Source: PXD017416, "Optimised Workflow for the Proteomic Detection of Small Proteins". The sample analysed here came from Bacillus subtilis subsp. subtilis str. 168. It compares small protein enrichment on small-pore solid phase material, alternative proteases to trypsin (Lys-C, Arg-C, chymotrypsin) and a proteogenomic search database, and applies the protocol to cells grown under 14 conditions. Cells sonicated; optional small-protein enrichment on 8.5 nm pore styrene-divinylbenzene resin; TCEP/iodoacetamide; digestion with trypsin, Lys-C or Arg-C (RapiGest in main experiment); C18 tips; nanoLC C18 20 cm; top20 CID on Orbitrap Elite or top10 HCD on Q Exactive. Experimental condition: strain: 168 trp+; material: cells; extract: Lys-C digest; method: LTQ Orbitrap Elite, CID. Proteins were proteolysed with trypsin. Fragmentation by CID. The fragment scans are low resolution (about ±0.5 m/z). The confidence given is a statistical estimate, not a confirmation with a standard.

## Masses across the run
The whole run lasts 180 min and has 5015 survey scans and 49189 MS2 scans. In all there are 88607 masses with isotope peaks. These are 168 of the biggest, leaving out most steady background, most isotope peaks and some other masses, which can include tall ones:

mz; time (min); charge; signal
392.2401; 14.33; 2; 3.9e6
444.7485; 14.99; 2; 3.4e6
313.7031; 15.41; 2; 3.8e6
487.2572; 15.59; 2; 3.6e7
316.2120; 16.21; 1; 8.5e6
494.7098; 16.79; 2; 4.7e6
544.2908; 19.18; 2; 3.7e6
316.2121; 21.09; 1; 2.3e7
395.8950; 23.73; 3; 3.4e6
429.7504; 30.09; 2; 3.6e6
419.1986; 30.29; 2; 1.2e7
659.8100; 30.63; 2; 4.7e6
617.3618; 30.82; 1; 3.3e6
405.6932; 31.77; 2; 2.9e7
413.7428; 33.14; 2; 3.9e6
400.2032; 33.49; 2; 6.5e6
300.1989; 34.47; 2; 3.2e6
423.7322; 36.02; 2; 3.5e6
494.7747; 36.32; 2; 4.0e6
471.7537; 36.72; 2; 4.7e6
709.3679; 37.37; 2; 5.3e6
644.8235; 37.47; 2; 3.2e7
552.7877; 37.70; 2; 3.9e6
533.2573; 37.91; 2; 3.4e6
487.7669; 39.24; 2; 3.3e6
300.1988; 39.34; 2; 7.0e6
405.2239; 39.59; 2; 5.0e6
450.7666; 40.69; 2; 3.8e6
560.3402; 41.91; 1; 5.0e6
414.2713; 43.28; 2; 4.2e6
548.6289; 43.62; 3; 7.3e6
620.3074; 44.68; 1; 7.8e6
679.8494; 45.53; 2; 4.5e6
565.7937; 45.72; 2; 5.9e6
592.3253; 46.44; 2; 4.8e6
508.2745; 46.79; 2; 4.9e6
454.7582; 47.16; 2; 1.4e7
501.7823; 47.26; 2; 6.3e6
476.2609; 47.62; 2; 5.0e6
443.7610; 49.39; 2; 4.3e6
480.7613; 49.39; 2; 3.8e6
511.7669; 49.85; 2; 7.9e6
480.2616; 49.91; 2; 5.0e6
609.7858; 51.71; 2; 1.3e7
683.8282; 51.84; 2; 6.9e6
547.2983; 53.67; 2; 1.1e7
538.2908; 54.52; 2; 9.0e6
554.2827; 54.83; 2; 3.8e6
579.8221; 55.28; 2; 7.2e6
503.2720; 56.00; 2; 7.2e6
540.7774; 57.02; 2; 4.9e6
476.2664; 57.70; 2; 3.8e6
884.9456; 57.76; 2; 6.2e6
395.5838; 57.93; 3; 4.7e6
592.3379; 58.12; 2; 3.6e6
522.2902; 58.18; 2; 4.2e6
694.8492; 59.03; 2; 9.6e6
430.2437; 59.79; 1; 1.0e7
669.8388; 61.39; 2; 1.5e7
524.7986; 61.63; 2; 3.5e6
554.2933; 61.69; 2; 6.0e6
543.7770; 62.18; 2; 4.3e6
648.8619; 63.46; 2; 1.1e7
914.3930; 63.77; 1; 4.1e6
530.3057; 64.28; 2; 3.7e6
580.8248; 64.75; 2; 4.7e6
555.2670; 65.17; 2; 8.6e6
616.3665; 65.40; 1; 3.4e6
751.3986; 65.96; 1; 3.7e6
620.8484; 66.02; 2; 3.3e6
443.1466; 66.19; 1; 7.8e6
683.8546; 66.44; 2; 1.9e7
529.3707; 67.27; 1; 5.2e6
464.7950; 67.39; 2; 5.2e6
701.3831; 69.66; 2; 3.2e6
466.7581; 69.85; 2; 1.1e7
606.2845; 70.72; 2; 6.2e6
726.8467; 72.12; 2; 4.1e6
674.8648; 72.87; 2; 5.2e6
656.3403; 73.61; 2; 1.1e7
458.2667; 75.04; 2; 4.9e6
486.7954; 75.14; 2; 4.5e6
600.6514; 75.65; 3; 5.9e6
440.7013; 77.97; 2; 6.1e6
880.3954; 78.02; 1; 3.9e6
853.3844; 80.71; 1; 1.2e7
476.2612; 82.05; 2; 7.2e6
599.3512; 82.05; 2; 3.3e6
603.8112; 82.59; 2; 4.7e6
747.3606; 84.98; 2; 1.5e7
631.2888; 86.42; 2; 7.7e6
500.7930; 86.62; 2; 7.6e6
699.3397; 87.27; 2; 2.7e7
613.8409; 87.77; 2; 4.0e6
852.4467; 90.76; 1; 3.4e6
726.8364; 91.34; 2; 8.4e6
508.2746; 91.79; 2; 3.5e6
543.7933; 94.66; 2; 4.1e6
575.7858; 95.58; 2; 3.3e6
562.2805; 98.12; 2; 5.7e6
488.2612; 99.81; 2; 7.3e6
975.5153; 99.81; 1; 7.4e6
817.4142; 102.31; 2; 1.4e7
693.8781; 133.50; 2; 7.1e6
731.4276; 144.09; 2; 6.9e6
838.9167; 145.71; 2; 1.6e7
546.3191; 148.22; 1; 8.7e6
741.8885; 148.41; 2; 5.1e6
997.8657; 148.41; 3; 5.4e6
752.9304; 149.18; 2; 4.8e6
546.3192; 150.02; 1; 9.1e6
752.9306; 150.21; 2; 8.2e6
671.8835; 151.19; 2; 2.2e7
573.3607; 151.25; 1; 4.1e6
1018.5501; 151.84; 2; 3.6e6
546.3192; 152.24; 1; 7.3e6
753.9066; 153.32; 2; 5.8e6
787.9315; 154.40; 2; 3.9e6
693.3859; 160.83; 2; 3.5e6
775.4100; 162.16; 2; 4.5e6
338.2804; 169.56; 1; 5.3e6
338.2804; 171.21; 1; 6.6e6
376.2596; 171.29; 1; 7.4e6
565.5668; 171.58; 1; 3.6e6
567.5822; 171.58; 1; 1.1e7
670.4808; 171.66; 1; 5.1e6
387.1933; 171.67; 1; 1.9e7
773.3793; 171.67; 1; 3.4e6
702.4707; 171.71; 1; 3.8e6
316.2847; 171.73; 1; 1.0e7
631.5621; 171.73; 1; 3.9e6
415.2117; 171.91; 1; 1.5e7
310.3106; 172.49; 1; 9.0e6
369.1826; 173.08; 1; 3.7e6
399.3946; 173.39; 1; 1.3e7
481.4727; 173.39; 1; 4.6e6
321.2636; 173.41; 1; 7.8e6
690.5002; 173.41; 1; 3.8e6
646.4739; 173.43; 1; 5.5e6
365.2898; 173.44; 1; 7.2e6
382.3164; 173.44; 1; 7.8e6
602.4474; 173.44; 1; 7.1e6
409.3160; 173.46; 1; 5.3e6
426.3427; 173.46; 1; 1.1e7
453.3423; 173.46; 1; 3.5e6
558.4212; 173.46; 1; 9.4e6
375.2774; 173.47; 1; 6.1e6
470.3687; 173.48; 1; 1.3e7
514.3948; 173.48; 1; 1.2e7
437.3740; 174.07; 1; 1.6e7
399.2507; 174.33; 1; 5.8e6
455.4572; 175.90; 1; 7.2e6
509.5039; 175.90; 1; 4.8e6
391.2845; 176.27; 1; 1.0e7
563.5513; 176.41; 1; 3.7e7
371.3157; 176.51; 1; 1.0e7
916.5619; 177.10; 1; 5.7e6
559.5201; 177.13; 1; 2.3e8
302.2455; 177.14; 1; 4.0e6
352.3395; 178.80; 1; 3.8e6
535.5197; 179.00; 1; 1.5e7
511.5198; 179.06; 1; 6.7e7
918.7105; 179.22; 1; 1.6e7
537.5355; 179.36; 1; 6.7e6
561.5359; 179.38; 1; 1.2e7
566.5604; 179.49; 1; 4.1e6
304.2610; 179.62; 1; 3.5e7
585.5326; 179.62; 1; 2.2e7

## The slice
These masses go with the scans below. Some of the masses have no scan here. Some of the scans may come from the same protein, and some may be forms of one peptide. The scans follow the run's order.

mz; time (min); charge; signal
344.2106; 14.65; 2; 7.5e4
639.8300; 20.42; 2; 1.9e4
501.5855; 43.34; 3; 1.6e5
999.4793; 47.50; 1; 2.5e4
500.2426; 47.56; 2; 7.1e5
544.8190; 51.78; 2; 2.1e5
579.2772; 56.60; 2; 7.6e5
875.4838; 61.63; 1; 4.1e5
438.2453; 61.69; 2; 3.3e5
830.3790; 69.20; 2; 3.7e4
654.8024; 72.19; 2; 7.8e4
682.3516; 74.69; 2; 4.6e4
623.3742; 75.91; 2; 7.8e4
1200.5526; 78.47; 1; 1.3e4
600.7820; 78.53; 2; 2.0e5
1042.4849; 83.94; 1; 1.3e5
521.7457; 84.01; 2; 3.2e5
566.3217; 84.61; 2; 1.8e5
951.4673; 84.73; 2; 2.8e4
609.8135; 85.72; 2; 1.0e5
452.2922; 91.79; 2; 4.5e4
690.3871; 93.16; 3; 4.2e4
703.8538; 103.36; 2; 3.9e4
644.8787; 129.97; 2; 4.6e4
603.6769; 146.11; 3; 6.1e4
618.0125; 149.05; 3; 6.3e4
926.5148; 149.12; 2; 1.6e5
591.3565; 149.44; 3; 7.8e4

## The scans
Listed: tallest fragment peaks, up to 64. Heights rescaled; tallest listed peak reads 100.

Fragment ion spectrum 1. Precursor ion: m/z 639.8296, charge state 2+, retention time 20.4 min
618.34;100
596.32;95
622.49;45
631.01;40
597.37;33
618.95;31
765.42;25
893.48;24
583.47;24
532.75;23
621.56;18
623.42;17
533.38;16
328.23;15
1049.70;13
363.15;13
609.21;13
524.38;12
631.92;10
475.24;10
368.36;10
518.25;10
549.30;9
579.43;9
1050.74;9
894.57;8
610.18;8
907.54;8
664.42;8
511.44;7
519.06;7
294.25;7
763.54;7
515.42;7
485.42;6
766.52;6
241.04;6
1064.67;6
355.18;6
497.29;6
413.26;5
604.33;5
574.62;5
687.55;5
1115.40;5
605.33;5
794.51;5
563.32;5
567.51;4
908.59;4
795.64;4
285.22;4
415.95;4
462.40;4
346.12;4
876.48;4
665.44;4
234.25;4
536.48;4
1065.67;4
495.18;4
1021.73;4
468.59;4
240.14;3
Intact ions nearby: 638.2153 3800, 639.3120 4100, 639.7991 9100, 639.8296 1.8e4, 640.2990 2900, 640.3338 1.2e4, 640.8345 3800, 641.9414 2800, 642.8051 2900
Assignments: 363.15 y3, 462.40 y4, 549.30 y5, 664.42 y6, 765.42 y7, 893.48 y8, 1064.67 y9, 532.75 y9^2, 583.47 y10^2, 346.12 y3-NH3, 876.48 y8-NH3, 368.36 b3-H2O, 497.29 b4-NH3, 1115.40 b10-NH3, 631.01 parent-H2O^2, 665.44 y6 13C, 766.52 y7 13C, 894.57 y8 13C, 1065.67 y9 13C
Best candidate: ITK[+43.0058]QTDSVSEK - weak or [+43.0058]-ITKQTDSVSEK - very weak
The peaks do not settle the modification site.
From: Signal recognition particle receptor FtsY (ftsY, P51835)

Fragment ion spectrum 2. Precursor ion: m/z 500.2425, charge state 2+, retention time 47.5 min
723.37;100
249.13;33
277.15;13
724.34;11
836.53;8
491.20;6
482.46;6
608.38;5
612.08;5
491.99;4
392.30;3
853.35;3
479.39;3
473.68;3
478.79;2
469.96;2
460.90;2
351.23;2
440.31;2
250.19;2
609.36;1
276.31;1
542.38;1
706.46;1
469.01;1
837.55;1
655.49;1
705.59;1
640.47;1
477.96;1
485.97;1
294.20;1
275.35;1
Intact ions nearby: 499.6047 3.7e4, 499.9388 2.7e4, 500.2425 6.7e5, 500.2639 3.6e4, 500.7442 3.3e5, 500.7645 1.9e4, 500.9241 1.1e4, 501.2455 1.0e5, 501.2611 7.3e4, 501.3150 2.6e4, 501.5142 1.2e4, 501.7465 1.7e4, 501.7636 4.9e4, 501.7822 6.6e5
Assignments: 479.39 y4, 608.38 y5, 723.37 y6, 277.15 b2, 392.30 b3, 853.35 b7, 249.13 a2, 491.20 parent-H2O^2, 609.36 y5 13C, 724.34 y6 13C
Best candidate: YLDEQGFK - very strong
From: Putative sulfurtransferase YtwF (ytwF, O32072)

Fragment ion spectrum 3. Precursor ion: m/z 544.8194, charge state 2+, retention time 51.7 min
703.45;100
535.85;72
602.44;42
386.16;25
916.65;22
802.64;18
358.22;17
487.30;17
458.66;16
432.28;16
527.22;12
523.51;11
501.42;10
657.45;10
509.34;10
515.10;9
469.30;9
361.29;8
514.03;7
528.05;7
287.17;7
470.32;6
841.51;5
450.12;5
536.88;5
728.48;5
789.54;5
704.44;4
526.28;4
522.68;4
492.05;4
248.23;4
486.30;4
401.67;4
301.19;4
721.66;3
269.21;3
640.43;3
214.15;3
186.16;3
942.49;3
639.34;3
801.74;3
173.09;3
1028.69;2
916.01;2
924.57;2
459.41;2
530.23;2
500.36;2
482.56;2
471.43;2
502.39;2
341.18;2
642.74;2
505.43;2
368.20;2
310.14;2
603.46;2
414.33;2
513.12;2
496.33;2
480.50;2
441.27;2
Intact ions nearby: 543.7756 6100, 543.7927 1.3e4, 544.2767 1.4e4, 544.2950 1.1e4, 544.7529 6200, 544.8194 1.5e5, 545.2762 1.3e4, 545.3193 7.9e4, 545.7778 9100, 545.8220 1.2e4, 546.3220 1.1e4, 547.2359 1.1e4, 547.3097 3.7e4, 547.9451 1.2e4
Assignments: 248.23 y2, 361.29 y3, 432.28 y4, 602.44 y6, 703.45 y7, 802.64 y8, 916.65 y9, 509.34 y10^2, 173.09 b2, 287.17 b3, 386.16 b4, 487.30 b5, 657.45 b7, 728.48 b8, 841.51 b9, 942.49 b10, 414.33 y4-H2O, 269.21 b3-H2O, 368.20 b4-H2O, 469.30 b5-H2O, 526.28 b6-H2O, 527.22 b6-NH3, 639.34 b7-H2O, 640.43 b7-NH3, 924.57 b10-H2O, 358.22 a4, 535.85 parent-H2O^2, 603.46 y6 13C, 704.44 y7 13C
Best candidate: ATNVTGIALTK - very strong
From: Signal recognition particle receptor FtsY (ftsY, P51835)

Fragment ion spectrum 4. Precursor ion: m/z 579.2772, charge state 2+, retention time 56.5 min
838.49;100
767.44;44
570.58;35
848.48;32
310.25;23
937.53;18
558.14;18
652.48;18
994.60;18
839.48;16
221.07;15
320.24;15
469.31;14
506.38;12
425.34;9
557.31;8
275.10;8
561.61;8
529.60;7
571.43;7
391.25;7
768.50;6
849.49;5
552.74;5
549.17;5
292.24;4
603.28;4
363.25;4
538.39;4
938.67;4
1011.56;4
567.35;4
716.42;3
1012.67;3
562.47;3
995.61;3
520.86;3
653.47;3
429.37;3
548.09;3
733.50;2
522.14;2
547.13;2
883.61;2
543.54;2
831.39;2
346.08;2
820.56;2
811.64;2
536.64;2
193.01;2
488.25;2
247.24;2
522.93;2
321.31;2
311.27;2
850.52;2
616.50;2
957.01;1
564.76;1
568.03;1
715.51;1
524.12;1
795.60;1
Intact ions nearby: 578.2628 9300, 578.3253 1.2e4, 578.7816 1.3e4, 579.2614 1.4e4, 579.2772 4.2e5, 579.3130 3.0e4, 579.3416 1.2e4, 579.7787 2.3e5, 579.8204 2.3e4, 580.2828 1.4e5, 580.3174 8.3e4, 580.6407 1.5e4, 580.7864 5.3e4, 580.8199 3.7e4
Assignments: 310.25 y2, 425.34 y3, 538.39 y4, 652.48 y5, 767.44 y6, 838.49 y7, 937.53 y8, 469.31 y8^2, 994.60 y9, 221.07 b2, 320.24 b3, 391.25 b4, 506.38 b5, 733.50 b7, 848.48 b8, 1011.56 b9, 488.25 b5-H2O, 603.28 b6-NH3, 716.42 b7-NH3, 831.39 b8-NH3, 363.25 a4, 570.58 parent-H2O^2, 653.47 y5 13C, 768.50 y6 13C, 839.48 y7 13C, 849.49 b8 13C, 938.67 y8 13C, 995.61 y9 13C, 1012.67 b9 13C
Best candidate: YGVADNIDYK - very strong
From: Sublancin immunity protein SunI (sunI, O31989)

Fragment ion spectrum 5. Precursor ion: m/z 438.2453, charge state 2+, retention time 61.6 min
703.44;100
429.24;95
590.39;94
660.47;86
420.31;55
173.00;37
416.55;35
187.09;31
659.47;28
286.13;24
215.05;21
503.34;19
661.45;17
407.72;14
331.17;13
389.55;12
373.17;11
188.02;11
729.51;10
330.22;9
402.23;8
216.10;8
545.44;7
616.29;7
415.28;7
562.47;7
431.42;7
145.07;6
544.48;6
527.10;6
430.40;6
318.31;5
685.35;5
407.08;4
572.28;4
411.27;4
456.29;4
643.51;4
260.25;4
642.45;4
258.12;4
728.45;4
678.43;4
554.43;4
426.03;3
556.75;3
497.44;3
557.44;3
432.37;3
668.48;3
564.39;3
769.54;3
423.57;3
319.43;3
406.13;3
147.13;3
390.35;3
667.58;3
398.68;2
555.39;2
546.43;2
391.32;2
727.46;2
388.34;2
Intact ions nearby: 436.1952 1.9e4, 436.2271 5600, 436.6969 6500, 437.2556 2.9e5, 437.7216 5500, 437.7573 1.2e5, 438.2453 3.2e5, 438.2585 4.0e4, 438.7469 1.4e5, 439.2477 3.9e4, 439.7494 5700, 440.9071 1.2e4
Assignments: 147.13 y1, 260.25 y2, 331.17 y3, 402.23 y4, 503.34 y5, 590.39 y6, 703.44 y7, 173.00 b1, 286.13 b2, 373.17 b3, 616.29 b6, 729.51 b7, 572.28 y6-H2O, 685.35 y7-H2O, 456.29 b4-H2O, 145.07 a1, 258.12 a2, 429.24 parent-H2O^2
Best candidate: [+43.0058]-EISTAALK - strong
From: Putative sulfurtransferase YtwF (ytwF, O32072)

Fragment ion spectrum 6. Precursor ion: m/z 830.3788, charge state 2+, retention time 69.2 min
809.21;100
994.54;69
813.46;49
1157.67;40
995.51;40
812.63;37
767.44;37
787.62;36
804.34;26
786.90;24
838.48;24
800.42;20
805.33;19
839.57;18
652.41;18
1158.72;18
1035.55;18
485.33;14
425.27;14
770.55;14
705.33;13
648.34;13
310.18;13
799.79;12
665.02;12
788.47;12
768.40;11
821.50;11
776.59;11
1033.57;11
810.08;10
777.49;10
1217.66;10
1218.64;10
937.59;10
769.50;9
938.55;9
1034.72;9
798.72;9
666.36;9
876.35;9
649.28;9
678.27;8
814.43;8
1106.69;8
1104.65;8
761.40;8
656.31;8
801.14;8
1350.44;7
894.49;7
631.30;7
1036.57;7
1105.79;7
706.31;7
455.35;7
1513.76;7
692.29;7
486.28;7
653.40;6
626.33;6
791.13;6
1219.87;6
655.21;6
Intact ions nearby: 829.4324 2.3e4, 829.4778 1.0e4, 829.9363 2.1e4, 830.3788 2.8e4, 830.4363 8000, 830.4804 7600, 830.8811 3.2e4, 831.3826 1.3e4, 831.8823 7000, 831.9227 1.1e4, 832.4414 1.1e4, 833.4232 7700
Against scan 4, the neutral mass is about 502.20 Da heavier. Recurring here: that scan's y2, y3, y5, y6, y7, y8 and y9.
Assignments: 310.18 y2, 425.27 y3, 652.41 y5, 767.44 y6, 838.48 y7, 937.59 y8, 994.54 y9, 1157.67 y10, 665.02 y11^2, 666.36 b5, 485.33 b4-H2O, 648.34 b5-H2O, 705.33 b6-H2O, 804.34 b7-H2O, 876.35 b8-NH3, 1104.65 b10-H2O, 1217.66 b11-H2O, 821.50 parent-H2O^2, 653.40 y5 13C, 768.40 y6 13C, 995.51 y9 13C, 1158.72 y10 13C
Best candidate: ESDK[+43.0058]YGVADNIDYK - strong
From: Sublancin immunity protein SunI (sunI, O31989)

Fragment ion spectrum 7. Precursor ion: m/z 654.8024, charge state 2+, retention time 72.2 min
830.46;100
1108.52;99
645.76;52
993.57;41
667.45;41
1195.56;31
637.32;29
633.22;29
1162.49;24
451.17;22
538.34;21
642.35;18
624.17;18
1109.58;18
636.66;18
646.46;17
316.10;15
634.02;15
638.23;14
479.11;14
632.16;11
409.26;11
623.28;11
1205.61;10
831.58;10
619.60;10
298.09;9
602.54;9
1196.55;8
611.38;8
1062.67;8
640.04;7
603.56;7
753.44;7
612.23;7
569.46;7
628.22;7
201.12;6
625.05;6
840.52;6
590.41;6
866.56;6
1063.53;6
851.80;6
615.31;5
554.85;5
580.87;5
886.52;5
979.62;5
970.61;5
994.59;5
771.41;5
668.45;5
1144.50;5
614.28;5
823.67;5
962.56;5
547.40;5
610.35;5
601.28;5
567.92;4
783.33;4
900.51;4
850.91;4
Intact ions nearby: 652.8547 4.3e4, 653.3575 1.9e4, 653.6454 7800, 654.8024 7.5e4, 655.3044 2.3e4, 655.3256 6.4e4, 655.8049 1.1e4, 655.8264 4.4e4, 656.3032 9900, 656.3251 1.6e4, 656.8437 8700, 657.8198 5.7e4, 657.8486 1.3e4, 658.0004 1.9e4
Assignments: 409.26 y3, 538.34 y4, 667.45 y5, 830.46 y6, 993.57 y7, 1108.52 y8, 554.85 y8^2, 1195.56 y9, 201.12 b2, 316.10 b3, 479.11 b4, 642.35 b5, 771.41 b6, 900.51 b7, 1162.49 b9, 298.09 b3-H2O, 753.44 b6-H2O, 1144.50 b9-H2O, 451.17 a4, 614.28 a5, 645.76 parent-H2O^2, 668.45 y5 13C, 831.58 y6 13C, 994.59 y7 13C, 1109.58 y8 13C, 1196.55 y9 13C
Best candidate: LSDYYEEYVK - very strong
From: Protein RocB (rocB, P39635)

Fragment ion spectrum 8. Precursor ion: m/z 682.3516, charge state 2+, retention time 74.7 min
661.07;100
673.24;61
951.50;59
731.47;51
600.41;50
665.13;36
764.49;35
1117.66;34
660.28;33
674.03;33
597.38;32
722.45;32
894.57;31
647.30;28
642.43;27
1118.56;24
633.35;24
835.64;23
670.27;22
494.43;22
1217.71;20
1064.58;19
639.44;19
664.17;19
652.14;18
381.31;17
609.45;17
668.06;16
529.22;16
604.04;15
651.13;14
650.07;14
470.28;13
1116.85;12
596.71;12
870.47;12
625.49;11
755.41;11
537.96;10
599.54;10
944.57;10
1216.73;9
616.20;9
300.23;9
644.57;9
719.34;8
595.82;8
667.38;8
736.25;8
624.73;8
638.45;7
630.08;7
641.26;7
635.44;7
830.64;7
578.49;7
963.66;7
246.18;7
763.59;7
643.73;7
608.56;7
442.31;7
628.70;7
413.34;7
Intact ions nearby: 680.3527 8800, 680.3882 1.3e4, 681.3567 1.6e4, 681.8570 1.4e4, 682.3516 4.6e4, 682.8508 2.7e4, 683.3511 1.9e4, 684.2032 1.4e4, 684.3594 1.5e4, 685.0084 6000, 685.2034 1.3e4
Assignments: 246.18 y2, 600.41 y5, 731.47 y6, 894.57 y7, 951.50 y8, 1064.58 y9, 597.38 y10^2, 300.23 b3, 413.34 b4, 470.28 b5, 633.35 b6, 764.49 b7, 1217.71 b11, 442.31 a5, 673.24 parent-H2O^2
Best candidate: AVELGYMPQEVK - very strong
From: Putative NAD(P)H nitroreductase YdgI (ydgI, P96707)

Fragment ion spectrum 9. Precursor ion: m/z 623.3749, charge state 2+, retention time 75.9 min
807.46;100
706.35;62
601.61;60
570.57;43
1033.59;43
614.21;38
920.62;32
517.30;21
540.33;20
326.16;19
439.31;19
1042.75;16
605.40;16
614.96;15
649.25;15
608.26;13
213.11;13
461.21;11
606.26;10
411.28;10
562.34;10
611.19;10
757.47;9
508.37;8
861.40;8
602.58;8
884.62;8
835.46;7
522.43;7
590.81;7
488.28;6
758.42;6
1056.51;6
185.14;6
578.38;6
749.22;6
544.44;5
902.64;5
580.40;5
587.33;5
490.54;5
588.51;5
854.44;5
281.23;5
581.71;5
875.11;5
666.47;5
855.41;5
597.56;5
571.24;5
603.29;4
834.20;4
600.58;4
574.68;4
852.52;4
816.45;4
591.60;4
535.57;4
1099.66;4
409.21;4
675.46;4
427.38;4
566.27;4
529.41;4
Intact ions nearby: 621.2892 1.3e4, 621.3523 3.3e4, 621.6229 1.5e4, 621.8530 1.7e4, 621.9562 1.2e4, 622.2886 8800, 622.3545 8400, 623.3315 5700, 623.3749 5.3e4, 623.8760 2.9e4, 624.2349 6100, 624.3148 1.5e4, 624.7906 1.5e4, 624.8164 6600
Assignments: 461.21 y5, 562.34 y6, 649.25 y7, 706.35 y8, 807.46 y9, 920.62 y10, 1033.59 y11, 517.30 y11^2, 213.11 b2, 326.16 b3, 439.31 b4, 540.33 b5, 1099.66 b12, 508.37 y11-H2O^2, 522.43 b5-H2O, 666.47 b7-H2O, 854.44 b9-H2O, 185.14 a2, 411.28 a4, 757.47 a8, 614.21 parent-H2O^2
Best candidate: LVLITGSTSGIGK - very strong
From: Uncharacterized oxidoreductase YvrD (yvrD, O34782)

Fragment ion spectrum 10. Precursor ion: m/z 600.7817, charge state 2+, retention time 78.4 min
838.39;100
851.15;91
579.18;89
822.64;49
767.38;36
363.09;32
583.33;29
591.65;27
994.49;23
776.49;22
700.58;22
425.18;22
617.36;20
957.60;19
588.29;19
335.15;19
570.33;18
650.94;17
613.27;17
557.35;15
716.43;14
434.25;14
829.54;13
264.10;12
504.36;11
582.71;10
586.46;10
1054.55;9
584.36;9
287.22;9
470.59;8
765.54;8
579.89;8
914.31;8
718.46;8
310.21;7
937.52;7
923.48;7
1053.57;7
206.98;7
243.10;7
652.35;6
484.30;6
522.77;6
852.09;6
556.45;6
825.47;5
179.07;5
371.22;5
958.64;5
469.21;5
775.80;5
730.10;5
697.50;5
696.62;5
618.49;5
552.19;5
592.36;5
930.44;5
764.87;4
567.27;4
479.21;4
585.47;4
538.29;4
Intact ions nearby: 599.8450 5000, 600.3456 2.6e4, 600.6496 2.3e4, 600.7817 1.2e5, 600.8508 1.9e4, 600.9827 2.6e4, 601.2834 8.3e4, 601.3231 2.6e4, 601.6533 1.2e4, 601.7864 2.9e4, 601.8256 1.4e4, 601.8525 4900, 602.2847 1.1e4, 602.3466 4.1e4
Compared with scan 4, this peptide measures about 43.01 Da heavier. The peaks in common include that scan's y3, y4, y5, y6, y7, y8, y8^2 and y9. Moved by the same mass: that scan's b2 to 264.10, b3 to 363.09, b4 to 434.25, b7 to 776.49, b9 to 1054.55.
Assignments: 310.21 y2, 425.18 y3, 538.29 y4, 652.35 y5, 767.38 y6, 838.39 y7, 937.52 y8, 469.21 y8^2, 994.49 y9, 206.98 b1, 264.10 b2, 363.09 b3, 434.25 b4, 776.49 b7, 1054.55 b9, 179.07 a1, 335.15 a3, 591.65 parent-H2O^2
Best candidate: [+43.0058]-YGVADNIDYK - strong
From: Sublancin immunity protein SunI (sunI, O31989)

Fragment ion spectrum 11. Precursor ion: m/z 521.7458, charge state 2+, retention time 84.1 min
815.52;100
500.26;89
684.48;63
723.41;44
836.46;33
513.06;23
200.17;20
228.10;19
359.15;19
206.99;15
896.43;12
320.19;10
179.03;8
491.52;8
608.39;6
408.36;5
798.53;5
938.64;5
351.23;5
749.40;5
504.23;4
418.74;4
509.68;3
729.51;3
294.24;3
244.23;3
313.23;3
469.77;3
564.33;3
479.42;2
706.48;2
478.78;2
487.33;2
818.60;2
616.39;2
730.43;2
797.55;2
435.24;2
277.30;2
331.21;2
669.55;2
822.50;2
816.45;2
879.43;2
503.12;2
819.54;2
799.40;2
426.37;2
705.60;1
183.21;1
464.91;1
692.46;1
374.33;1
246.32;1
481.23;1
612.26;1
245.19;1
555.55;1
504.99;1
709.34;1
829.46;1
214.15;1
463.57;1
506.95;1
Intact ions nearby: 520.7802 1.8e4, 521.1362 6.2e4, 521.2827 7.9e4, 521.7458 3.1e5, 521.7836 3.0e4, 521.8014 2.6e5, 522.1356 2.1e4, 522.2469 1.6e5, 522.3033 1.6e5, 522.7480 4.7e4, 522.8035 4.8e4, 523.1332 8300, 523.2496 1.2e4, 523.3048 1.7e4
Relative to scan 2, the neutral mass is about 43.01 Da heavier. Shared peaks include scan 2's y4, y5 and y6. Moved by the same mass: scan 2's b2 to 320.19, b7 to 896.43.
Assignments: 294.24 y2, 351.23 y3, 479.42 y4, 608.39 y5, 723.41 y6, 836.46 y7, 418.74 y7^2, 206.99 b1, 320.19 b2, 564.33 b4, 749.40 b6, 896.43 b7, 706.48 y6-NH3, 818.60 y7-H2O, 179.03 a1, 513.06 parent-H2O^2
Best candidate: [+43.0058]-YLDEQGFK - strong
From: Putative sulfurtransferase YtwF (ytwF, O32072)

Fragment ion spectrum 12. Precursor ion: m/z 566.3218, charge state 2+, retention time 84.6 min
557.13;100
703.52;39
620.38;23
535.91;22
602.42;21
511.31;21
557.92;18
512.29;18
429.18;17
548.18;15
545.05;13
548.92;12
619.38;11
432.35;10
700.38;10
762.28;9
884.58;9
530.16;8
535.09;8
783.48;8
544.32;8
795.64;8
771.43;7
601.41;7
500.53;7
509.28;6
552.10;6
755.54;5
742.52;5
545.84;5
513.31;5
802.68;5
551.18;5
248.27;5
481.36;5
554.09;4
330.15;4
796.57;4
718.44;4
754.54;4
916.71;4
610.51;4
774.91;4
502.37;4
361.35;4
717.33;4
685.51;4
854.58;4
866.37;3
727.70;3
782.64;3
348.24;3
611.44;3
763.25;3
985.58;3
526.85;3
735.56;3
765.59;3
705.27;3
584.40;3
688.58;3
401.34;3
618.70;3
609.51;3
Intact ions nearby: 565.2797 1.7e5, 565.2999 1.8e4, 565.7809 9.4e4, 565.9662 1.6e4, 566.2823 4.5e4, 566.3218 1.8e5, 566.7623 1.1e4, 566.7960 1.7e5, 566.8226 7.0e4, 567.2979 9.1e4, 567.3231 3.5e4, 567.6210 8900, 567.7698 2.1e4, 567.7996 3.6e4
Compared with scan 3, the neutral mass is about 43.00 Da heavier. Shared peaks include that scan's y2, y3, y4, y6, y7 and y9. Shifted by that mass: that scan's b3 to 330.15, b4 to 429.18, b5 to 530.16, b7 to 700.38, b8 to 771.43.
Assignments: 248.27 y2, 361.35 y3, 432.35 y4, 602.42 y6, 703.52 y7, 916.71 y9, 330.15 b3, 429.18 b4, 530.16 b5, 700.38 b7, 771.43 b8, 884.58 b9, 985.58 b10, 584.40 y6-H2O, 685.51 y7-H2O, 401.34 a4, 557.13 parent-H2O^2
Best candidate: [+43.0058]-ATNVTGIALTK - strong
From: Signal recognition particle receptor FtsY (ftsY, P51835)

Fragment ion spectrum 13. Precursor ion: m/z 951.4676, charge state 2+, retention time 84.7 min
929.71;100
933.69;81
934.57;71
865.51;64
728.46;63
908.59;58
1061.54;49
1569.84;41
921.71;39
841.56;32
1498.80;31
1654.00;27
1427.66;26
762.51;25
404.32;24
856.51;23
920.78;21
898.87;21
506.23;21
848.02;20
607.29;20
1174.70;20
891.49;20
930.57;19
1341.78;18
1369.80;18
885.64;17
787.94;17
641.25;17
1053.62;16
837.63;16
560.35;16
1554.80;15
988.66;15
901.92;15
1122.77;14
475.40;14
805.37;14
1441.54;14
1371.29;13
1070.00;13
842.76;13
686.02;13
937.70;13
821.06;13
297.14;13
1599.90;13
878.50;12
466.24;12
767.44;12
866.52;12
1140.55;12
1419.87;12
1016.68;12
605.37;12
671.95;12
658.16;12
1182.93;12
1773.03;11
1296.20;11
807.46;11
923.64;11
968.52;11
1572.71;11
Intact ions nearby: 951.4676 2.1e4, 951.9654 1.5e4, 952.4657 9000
Assignments: 404.32 y4, 475.40 y5, 762.51 y8, 1061.54 y11, 1174.70 y12, 865.51 y17^2, 728.46 b6, 841.56 b7, 1140.55 b10, 1427.66 b13, 1498.80 b14, 1569.84 b15, 937.70 b8-H2O
Best candidate: [+43.0058]-EINSQLLNGQSEAAAGKE - weak
From: Glutamate/serine transporter AimA (aimA, Q45577), if the peptide is right

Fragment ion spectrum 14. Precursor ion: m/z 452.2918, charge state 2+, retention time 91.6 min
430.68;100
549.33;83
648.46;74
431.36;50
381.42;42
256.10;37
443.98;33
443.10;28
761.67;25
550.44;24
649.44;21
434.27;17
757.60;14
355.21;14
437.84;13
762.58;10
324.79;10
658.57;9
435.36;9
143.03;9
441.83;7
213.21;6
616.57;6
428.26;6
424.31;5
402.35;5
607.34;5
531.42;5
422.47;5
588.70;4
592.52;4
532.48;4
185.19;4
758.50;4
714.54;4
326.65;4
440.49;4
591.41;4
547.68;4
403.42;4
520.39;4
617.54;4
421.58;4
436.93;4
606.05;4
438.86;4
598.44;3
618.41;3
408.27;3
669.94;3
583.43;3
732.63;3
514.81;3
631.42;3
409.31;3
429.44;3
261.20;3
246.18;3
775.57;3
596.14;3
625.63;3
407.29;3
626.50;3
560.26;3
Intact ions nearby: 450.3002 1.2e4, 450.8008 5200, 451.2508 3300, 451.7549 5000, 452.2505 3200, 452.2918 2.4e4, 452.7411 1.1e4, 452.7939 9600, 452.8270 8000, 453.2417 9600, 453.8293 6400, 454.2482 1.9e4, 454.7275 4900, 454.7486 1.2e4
Assignments: 246.18 y2, 402.35 y3, 549.33 y4, 648.46 y5, 324.79 y5^2, 761.67 y6, 381.42 y6^2, 143.03 b1, 256.10 b2, 355.21 b3, 658.57 b5, 757.60 b6, 631.42 y5-NH3, 443.10 parent-H2O^2, 550.44 y4 13C, 649.44 y5 13C, 758.50 b6 13C, 762.58 y6 13C
Best candidate: [+43.0058]-VLVFRVK - moderate
From: Acetoin utilization protein AcuB (acuB, P39066), if the peptide is right

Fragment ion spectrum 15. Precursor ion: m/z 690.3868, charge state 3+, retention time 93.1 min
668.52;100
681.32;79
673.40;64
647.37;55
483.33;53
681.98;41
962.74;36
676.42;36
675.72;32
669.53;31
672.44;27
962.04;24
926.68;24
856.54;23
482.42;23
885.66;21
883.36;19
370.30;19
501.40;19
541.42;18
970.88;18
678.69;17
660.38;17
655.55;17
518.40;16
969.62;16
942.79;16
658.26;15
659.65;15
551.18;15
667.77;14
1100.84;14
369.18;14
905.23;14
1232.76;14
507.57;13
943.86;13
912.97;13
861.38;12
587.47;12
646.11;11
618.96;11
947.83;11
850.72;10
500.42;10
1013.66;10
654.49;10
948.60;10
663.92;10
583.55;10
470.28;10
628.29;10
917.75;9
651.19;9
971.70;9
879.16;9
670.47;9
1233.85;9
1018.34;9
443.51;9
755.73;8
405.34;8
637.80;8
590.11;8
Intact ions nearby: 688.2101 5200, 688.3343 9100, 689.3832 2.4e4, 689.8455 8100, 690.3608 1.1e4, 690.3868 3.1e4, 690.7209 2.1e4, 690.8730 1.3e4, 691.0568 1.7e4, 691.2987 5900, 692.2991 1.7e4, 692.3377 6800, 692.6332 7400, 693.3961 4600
Assignments: 675.72 y6, 885.66 y8, 443.51 y8^2, 942.79 y9, 1013.66 y10, 507.57 y10^2, 1100.84 y11, 551.18 y11^2, 651.19 y13^2, 655.55 b5, 856.54 b7, 969.62 b8, 926.68 b17^2, 501.40 y5-H2O, 883.36 b16^2 or y17-H2O^2
Best candidate: [+43.0058]-ENIRVNSISAGPIRTLSAK - weak
From: Enoyl-[acyl-carrier-protein] reductase [NADH] FabI (fabI, P54616), if the peptide is right

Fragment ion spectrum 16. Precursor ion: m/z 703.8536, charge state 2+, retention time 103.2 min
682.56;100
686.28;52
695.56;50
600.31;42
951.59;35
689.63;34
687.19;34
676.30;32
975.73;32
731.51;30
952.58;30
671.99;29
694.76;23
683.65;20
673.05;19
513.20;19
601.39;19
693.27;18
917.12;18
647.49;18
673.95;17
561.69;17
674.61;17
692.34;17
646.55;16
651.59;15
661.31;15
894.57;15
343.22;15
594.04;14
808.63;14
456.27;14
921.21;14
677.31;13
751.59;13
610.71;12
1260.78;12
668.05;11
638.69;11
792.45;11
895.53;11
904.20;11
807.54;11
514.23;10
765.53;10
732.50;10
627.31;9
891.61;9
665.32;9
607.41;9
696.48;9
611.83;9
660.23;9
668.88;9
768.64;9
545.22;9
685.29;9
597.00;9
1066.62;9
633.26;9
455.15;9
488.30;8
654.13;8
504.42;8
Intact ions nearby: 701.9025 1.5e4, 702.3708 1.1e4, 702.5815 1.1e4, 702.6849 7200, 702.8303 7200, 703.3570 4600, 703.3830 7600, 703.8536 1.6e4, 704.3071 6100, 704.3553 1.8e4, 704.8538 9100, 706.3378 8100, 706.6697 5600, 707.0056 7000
Against scan 8, the neutral mass is about 43.00 Da heavier. Recurring here: scan 8's y5, y6, y7 and y8. Moved by the same mass: that scan's b3 to 343.22, b4 to 456.27, b5 to 513.20, b6 to 676.30.
Assignments: 600.31 y5, 731.51 y6, 894.57 y7, 951.59 y8, 343.22 b3, 456.27 b4, 513.20 b5, 676.30 b6, 694.76 parent-H2O^2, 601.39 y5 13C, 677.31 b6 13C, 732.50 y6 13C, 895.53 y7 13C
Best candidate: [+43.0058]-AVELGYMPQEVK - strong
From: Putative NAD(P)H nitroreductase YdgI (ydgI, P96707)

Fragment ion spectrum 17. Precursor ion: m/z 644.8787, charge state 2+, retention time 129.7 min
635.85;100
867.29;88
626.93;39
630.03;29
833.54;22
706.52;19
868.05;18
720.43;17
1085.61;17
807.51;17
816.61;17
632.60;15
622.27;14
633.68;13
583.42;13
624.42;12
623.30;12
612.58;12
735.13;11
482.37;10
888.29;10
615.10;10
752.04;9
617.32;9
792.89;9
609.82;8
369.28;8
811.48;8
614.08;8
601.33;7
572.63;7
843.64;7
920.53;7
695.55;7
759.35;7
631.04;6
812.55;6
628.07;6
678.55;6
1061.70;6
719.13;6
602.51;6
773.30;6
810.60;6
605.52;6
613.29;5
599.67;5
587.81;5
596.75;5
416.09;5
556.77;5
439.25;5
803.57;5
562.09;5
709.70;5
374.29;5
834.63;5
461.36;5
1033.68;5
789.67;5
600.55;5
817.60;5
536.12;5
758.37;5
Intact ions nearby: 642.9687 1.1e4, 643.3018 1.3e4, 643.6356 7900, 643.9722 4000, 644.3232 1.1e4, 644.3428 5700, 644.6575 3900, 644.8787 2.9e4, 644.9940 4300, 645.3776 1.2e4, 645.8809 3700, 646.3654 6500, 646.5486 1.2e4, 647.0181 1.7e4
Relative to scan 9, the neutral mass is about 43.01 Da heavier. The peaks in common include scan 9's y5, y8, y9, y10 and y11. Moved by the same mass: scan 9's b3 to 369.28, b4 to 482.37, b5 to 583.42.
Assignments: 374.29 y4, 461.36 y5, 706.52 y8, 807.51 y9, 920.53 y10, 1033.68 y11, 369.28 b3, 482.37 b4, 583.42 b5, 1085.61 b11, 810.60 b8-H2O, 635.85 parent-H2O^2
Best candidate: [+43.0058]-LVLITGSTSGIGK - strong
From: Uncharacterized oxidoreductase YvrD (yvrD, O34782)

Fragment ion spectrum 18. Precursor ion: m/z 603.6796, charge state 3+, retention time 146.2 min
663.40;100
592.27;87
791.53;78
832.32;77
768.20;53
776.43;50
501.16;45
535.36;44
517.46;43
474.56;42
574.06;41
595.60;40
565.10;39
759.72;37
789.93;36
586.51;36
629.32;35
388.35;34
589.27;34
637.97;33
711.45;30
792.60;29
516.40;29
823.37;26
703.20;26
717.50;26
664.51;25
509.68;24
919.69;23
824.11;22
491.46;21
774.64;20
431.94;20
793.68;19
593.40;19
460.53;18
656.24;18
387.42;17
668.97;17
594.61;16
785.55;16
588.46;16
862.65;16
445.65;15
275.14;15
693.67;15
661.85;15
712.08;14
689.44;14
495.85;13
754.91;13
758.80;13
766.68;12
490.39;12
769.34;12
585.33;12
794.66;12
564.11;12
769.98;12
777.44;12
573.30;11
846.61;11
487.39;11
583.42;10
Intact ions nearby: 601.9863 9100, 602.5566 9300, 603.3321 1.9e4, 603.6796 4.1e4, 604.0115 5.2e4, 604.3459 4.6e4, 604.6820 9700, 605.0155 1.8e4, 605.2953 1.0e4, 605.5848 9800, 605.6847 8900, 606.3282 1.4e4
Assignments: 275.14 y2, 388.35 y3, 535.36 y4, 791.53 y6, 431.94 y7^2, 460.53 y8^2, 517.46 y9^2, 516.40 b4, 776.43 b6, 474.56 b8^2, 637.97 b11^2, 711.45 b12^2, 768.20 b13^2, 832.32 b14^2, 574.06 b10^2 or y10^2, 663.40 y5 or b5, 777.44 b6 13C, 792.60 y6 13C
Best candidate: RFLVFLNGAQQFIQK - very strong
From: Sublancin immunity protein SunI (sunI, O31989)

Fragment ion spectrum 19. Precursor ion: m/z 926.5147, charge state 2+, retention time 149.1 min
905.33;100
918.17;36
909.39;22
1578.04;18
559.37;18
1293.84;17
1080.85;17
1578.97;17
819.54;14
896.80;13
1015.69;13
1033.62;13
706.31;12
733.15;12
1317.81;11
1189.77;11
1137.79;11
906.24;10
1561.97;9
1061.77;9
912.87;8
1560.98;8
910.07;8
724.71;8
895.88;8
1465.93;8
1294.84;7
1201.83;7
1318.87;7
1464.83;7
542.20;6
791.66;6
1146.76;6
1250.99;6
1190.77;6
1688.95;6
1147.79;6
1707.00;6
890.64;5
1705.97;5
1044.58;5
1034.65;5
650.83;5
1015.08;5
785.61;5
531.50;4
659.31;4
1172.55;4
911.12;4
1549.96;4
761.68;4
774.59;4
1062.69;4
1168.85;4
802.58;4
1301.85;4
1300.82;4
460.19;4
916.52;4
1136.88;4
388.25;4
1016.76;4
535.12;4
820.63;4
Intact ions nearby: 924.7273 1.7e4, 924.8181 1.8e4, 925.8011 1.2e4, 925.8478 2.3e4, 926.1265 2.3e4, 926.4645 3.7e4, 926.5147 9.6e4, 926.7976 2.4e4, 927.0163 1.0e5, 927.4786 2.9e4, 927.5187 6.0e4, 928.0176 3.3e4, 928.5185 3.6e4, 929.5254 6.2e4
Relative to scan 18, the neutral mass is about 43.00 Da heavier. Shared peaks include scan 18's y3. Moved by the same mass, divided by the ion's charge: that scan's b4 to 559.37, b6 to 819.54, b12^2 to 733.15.
Assignments: 388.25 y3, 1033.62 y9, 1146.76 y10, 1293.84 y11, 559.37 b4, 706.31 b5, 819.54 b6, 1061.77 b9, 1189.77 b10, 1317.81 b11, 1464.83 b12, 733.15 b12^2, 1578.04 b13, 1705.97 b14, 774.59 y6-NH3, 802.58 b6-NH3, 916.52 b7-NH3, 1044.58 b9-NH3, 1300.82 b11-NH3, 1560.98 b13-NH3, 1688.95 b14-NH3, 1549.96 a13, 820.63 b6 13C, 1034.65 y9 13C, 1062.69 b9 13C, 1190.77 b10 13C, 1294.84 y11 13C, 1301.85 b11-NH3 13C, 1318.87 b11 13C, 1465.93 b12 13C, 1561.97 b13-NH3 13C, 1578.97 b13 13C, 1707.00 b14 13C
Best candidate: [+43.0058]-RFLVFLNGAQQFIQK - moderate
From: Sublancin immunity protein SunI (sunI, O31989), if the peptide is right

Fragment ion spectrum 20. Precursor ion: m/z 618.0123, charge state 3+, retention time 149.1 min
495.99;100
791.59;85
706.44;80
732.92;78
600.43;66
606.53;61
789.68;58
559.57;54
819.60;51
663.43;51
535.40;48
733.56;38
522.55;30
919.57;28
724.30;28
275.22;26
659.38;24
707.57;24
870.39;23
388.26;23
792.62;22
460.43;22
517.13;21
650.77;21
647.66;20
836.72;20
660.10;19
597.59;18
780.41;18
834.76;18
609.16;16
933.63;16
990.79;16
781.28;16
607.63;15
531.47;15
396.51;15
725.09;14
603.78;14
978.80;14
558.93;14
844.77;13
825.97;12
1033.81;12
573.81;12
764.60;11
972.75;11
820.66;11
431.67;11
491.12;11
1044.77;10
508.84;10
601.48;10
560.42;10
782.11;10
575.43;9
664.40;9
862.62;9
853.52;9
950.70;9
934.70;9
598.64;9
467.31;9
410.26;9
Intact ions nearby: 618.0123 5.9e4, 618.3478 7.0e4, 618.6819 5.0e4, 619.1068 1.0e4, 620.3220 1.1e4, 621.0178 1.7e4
Against scan 18, the neutral mass is about 43.00 Da heavier. Shared peaks include scan 18's y2, y3, y4 and y6. Shifted by that mass, divided by the ion's charge: scan 18's b6 to 819.60, b8^2 to 495.99, b11^2 to 659.38, b12^2 to 732.92, b13^2 to 789.68.
Assignments: 275.22 y2, 388.26 y3, 535.40 y4, 663.43 y5, 791.59 y6, 862.62 y7, 919.57 y8, 573.81 y10^2, 647.66 y11^2, 706.44 b5, 819.60 b6, 933.63 b7, 467.31 b7^2, 495.99 b8^2, 531.47 b9^2, 659.38 b11^2, 732.92 b12^2, 789.68 b13^2, 853.52 b14^2, 522.55 b9-H2O^2, 460.43 y8^2 or b3, 664.40 y5 13C, 707.57 b5 13C, 792.62 y6 13C, 820.66 b6 13C, 934.70 b7 13C
Best candidate: [+43.0058]-RFLVFLNGAQQFIQK - moderate
From: Sublancin immunity protein SunI (sunI, O31989), if the peptide is right

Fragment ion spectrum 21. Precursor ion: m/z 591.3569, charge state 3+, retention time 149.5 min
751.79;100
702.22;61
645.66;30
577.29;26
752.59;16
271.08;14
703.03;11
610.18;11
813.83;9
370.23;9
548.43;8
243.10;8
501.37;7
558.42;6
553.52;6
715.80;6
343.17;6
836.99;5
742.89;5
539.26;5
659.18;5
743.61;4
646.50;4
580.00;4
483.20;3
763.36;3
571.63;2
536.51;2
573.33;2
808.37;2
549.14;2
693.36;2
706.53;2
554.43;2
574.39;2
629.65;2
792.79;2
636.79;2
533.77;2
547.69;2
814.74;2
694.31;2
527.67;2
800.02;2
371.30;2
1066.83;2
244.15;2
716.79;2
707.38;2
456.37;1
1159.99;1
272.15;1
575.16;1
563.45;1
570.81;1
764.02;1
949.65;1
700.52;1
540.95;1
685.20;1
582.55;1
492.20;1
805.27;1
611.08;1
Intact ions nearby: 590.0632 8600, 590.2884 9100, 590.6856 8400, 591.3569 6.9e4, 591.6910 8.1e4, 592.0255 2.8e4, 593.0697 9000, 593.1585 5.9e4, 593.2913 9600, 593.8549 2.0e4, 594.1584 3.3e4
Assignments: 343.17 y3, 553.52 y9^2, 610.18 y10^2, 645.66 y11^2, 702.22 y12^2, 751.79 y13^2, 501.37 y13^3, 271.08 b3, 370.23 b4, 483.20 b5, 813.83 b15^2, 243.10 a3, 371.30 b4 13C
Best candidate: [+43.0058]-GGIVLAIRNELHIPVK - strong
From: Signal recognition particle receptor FtsY (ftsY, P51835)

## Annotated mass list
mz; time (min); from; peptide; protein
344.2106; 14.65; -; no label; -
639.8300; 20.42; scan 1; ITK[+43.0058]QTDSVSEK (site uncertain); ftsY
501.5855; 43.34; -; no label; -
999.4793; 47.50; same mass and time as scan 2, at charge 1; YLDEQGFK; ytwF
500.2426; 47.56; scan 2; YLDEQGFK; ytwF
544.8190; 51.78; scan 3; ATNVTGIALTK; ftsY
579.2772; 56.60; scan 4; YGVADNIDYK; sunI
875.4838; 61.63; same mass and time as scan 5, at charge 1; [+43.0058]-EISTAALK; ytwF
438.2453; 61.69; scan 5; [+43.0058]-EISTAALK; ytwF
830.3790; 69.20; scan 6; ESDK[+43.0058]YGVADNIDYK; sunI
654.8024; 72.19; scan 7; LSDYYEEYVK; rocB
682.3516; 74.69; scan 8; AVELGYMPQEVK; ydgI
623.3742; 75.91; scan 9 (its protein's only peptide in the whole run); LVLITGSTSGIGK; yvrD (rests on one peptide)
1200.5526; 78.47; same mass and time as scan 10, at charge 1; [+43.0058]-YGVADNIDYK; sunI
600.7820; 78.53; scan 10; [+43.0058]-YGVADNIDYK; sunI
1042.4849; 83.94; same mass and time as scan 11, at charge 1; [+43.0058]-YLDEQGFK; ytwF
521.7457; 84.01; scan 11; [+43.0058]-YLDEQGFK; ytwF
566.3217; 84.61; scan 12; [+43.0058]-ATNVTGIALTK; ftsY
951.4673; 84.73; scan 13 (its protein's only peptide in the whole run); [+43.0058]-EINSQLLNGQSEAAAGKE (only a guess); aimA, if the peptide is right (rests on one peptide)
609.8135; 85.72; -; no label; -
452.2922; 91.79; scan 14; [+43.0058]-VLVFRVK (uncertain); acuB, if the peptide is right
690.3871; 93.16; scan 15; [+43.0058]-ENIRVNSISAGPIRTLSAK (uncertain); fabI, if the peptide is right
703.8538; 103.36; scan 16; [+43.0058]-AVELGYMPQEVK; ydgI
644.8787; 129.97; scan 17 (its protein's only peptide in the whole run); [+43.0058]-LVLITGSTSGIGK; yvrD (rests on one peptide)
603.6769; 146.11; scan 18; RFLVFLNGAQQFIQK; sunI
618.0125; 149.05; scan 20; [+43.0058]-RFLVFLNGAQQFIQK (uncertain); sunI, if the peptide is right
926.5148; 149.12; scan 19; [+43.0058]-RFLVFLNGAQQFIQK (uncertain); sunI, if the peptide is right
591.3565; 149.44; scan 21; [+43.0058]-GGIVLAIRNELHIPVK; ftsY

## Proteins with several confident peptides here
- Scans 1, 3, 12 and 21: 3 peptides of Signal recognition particle receptor FtsY (ftsY, P51835). These scans cover residues 11-21, 264-274 and 281-296 of its 329 residues.
- Scans 2, 5 and 11: 2 peptides of Putative sulfurtransferase YtwF (ytwF, O32072). These scans cover residues 5-12 and 77-84 of its 103 residues.
- Scans 4, 6, 10 and 18: 3 peptides of Sublancin immunity protein SunI (sunI, O31989). These scans cover residues 53-66 and 85-99 of its 105 residues. Scans 19 and 20 may belong here too.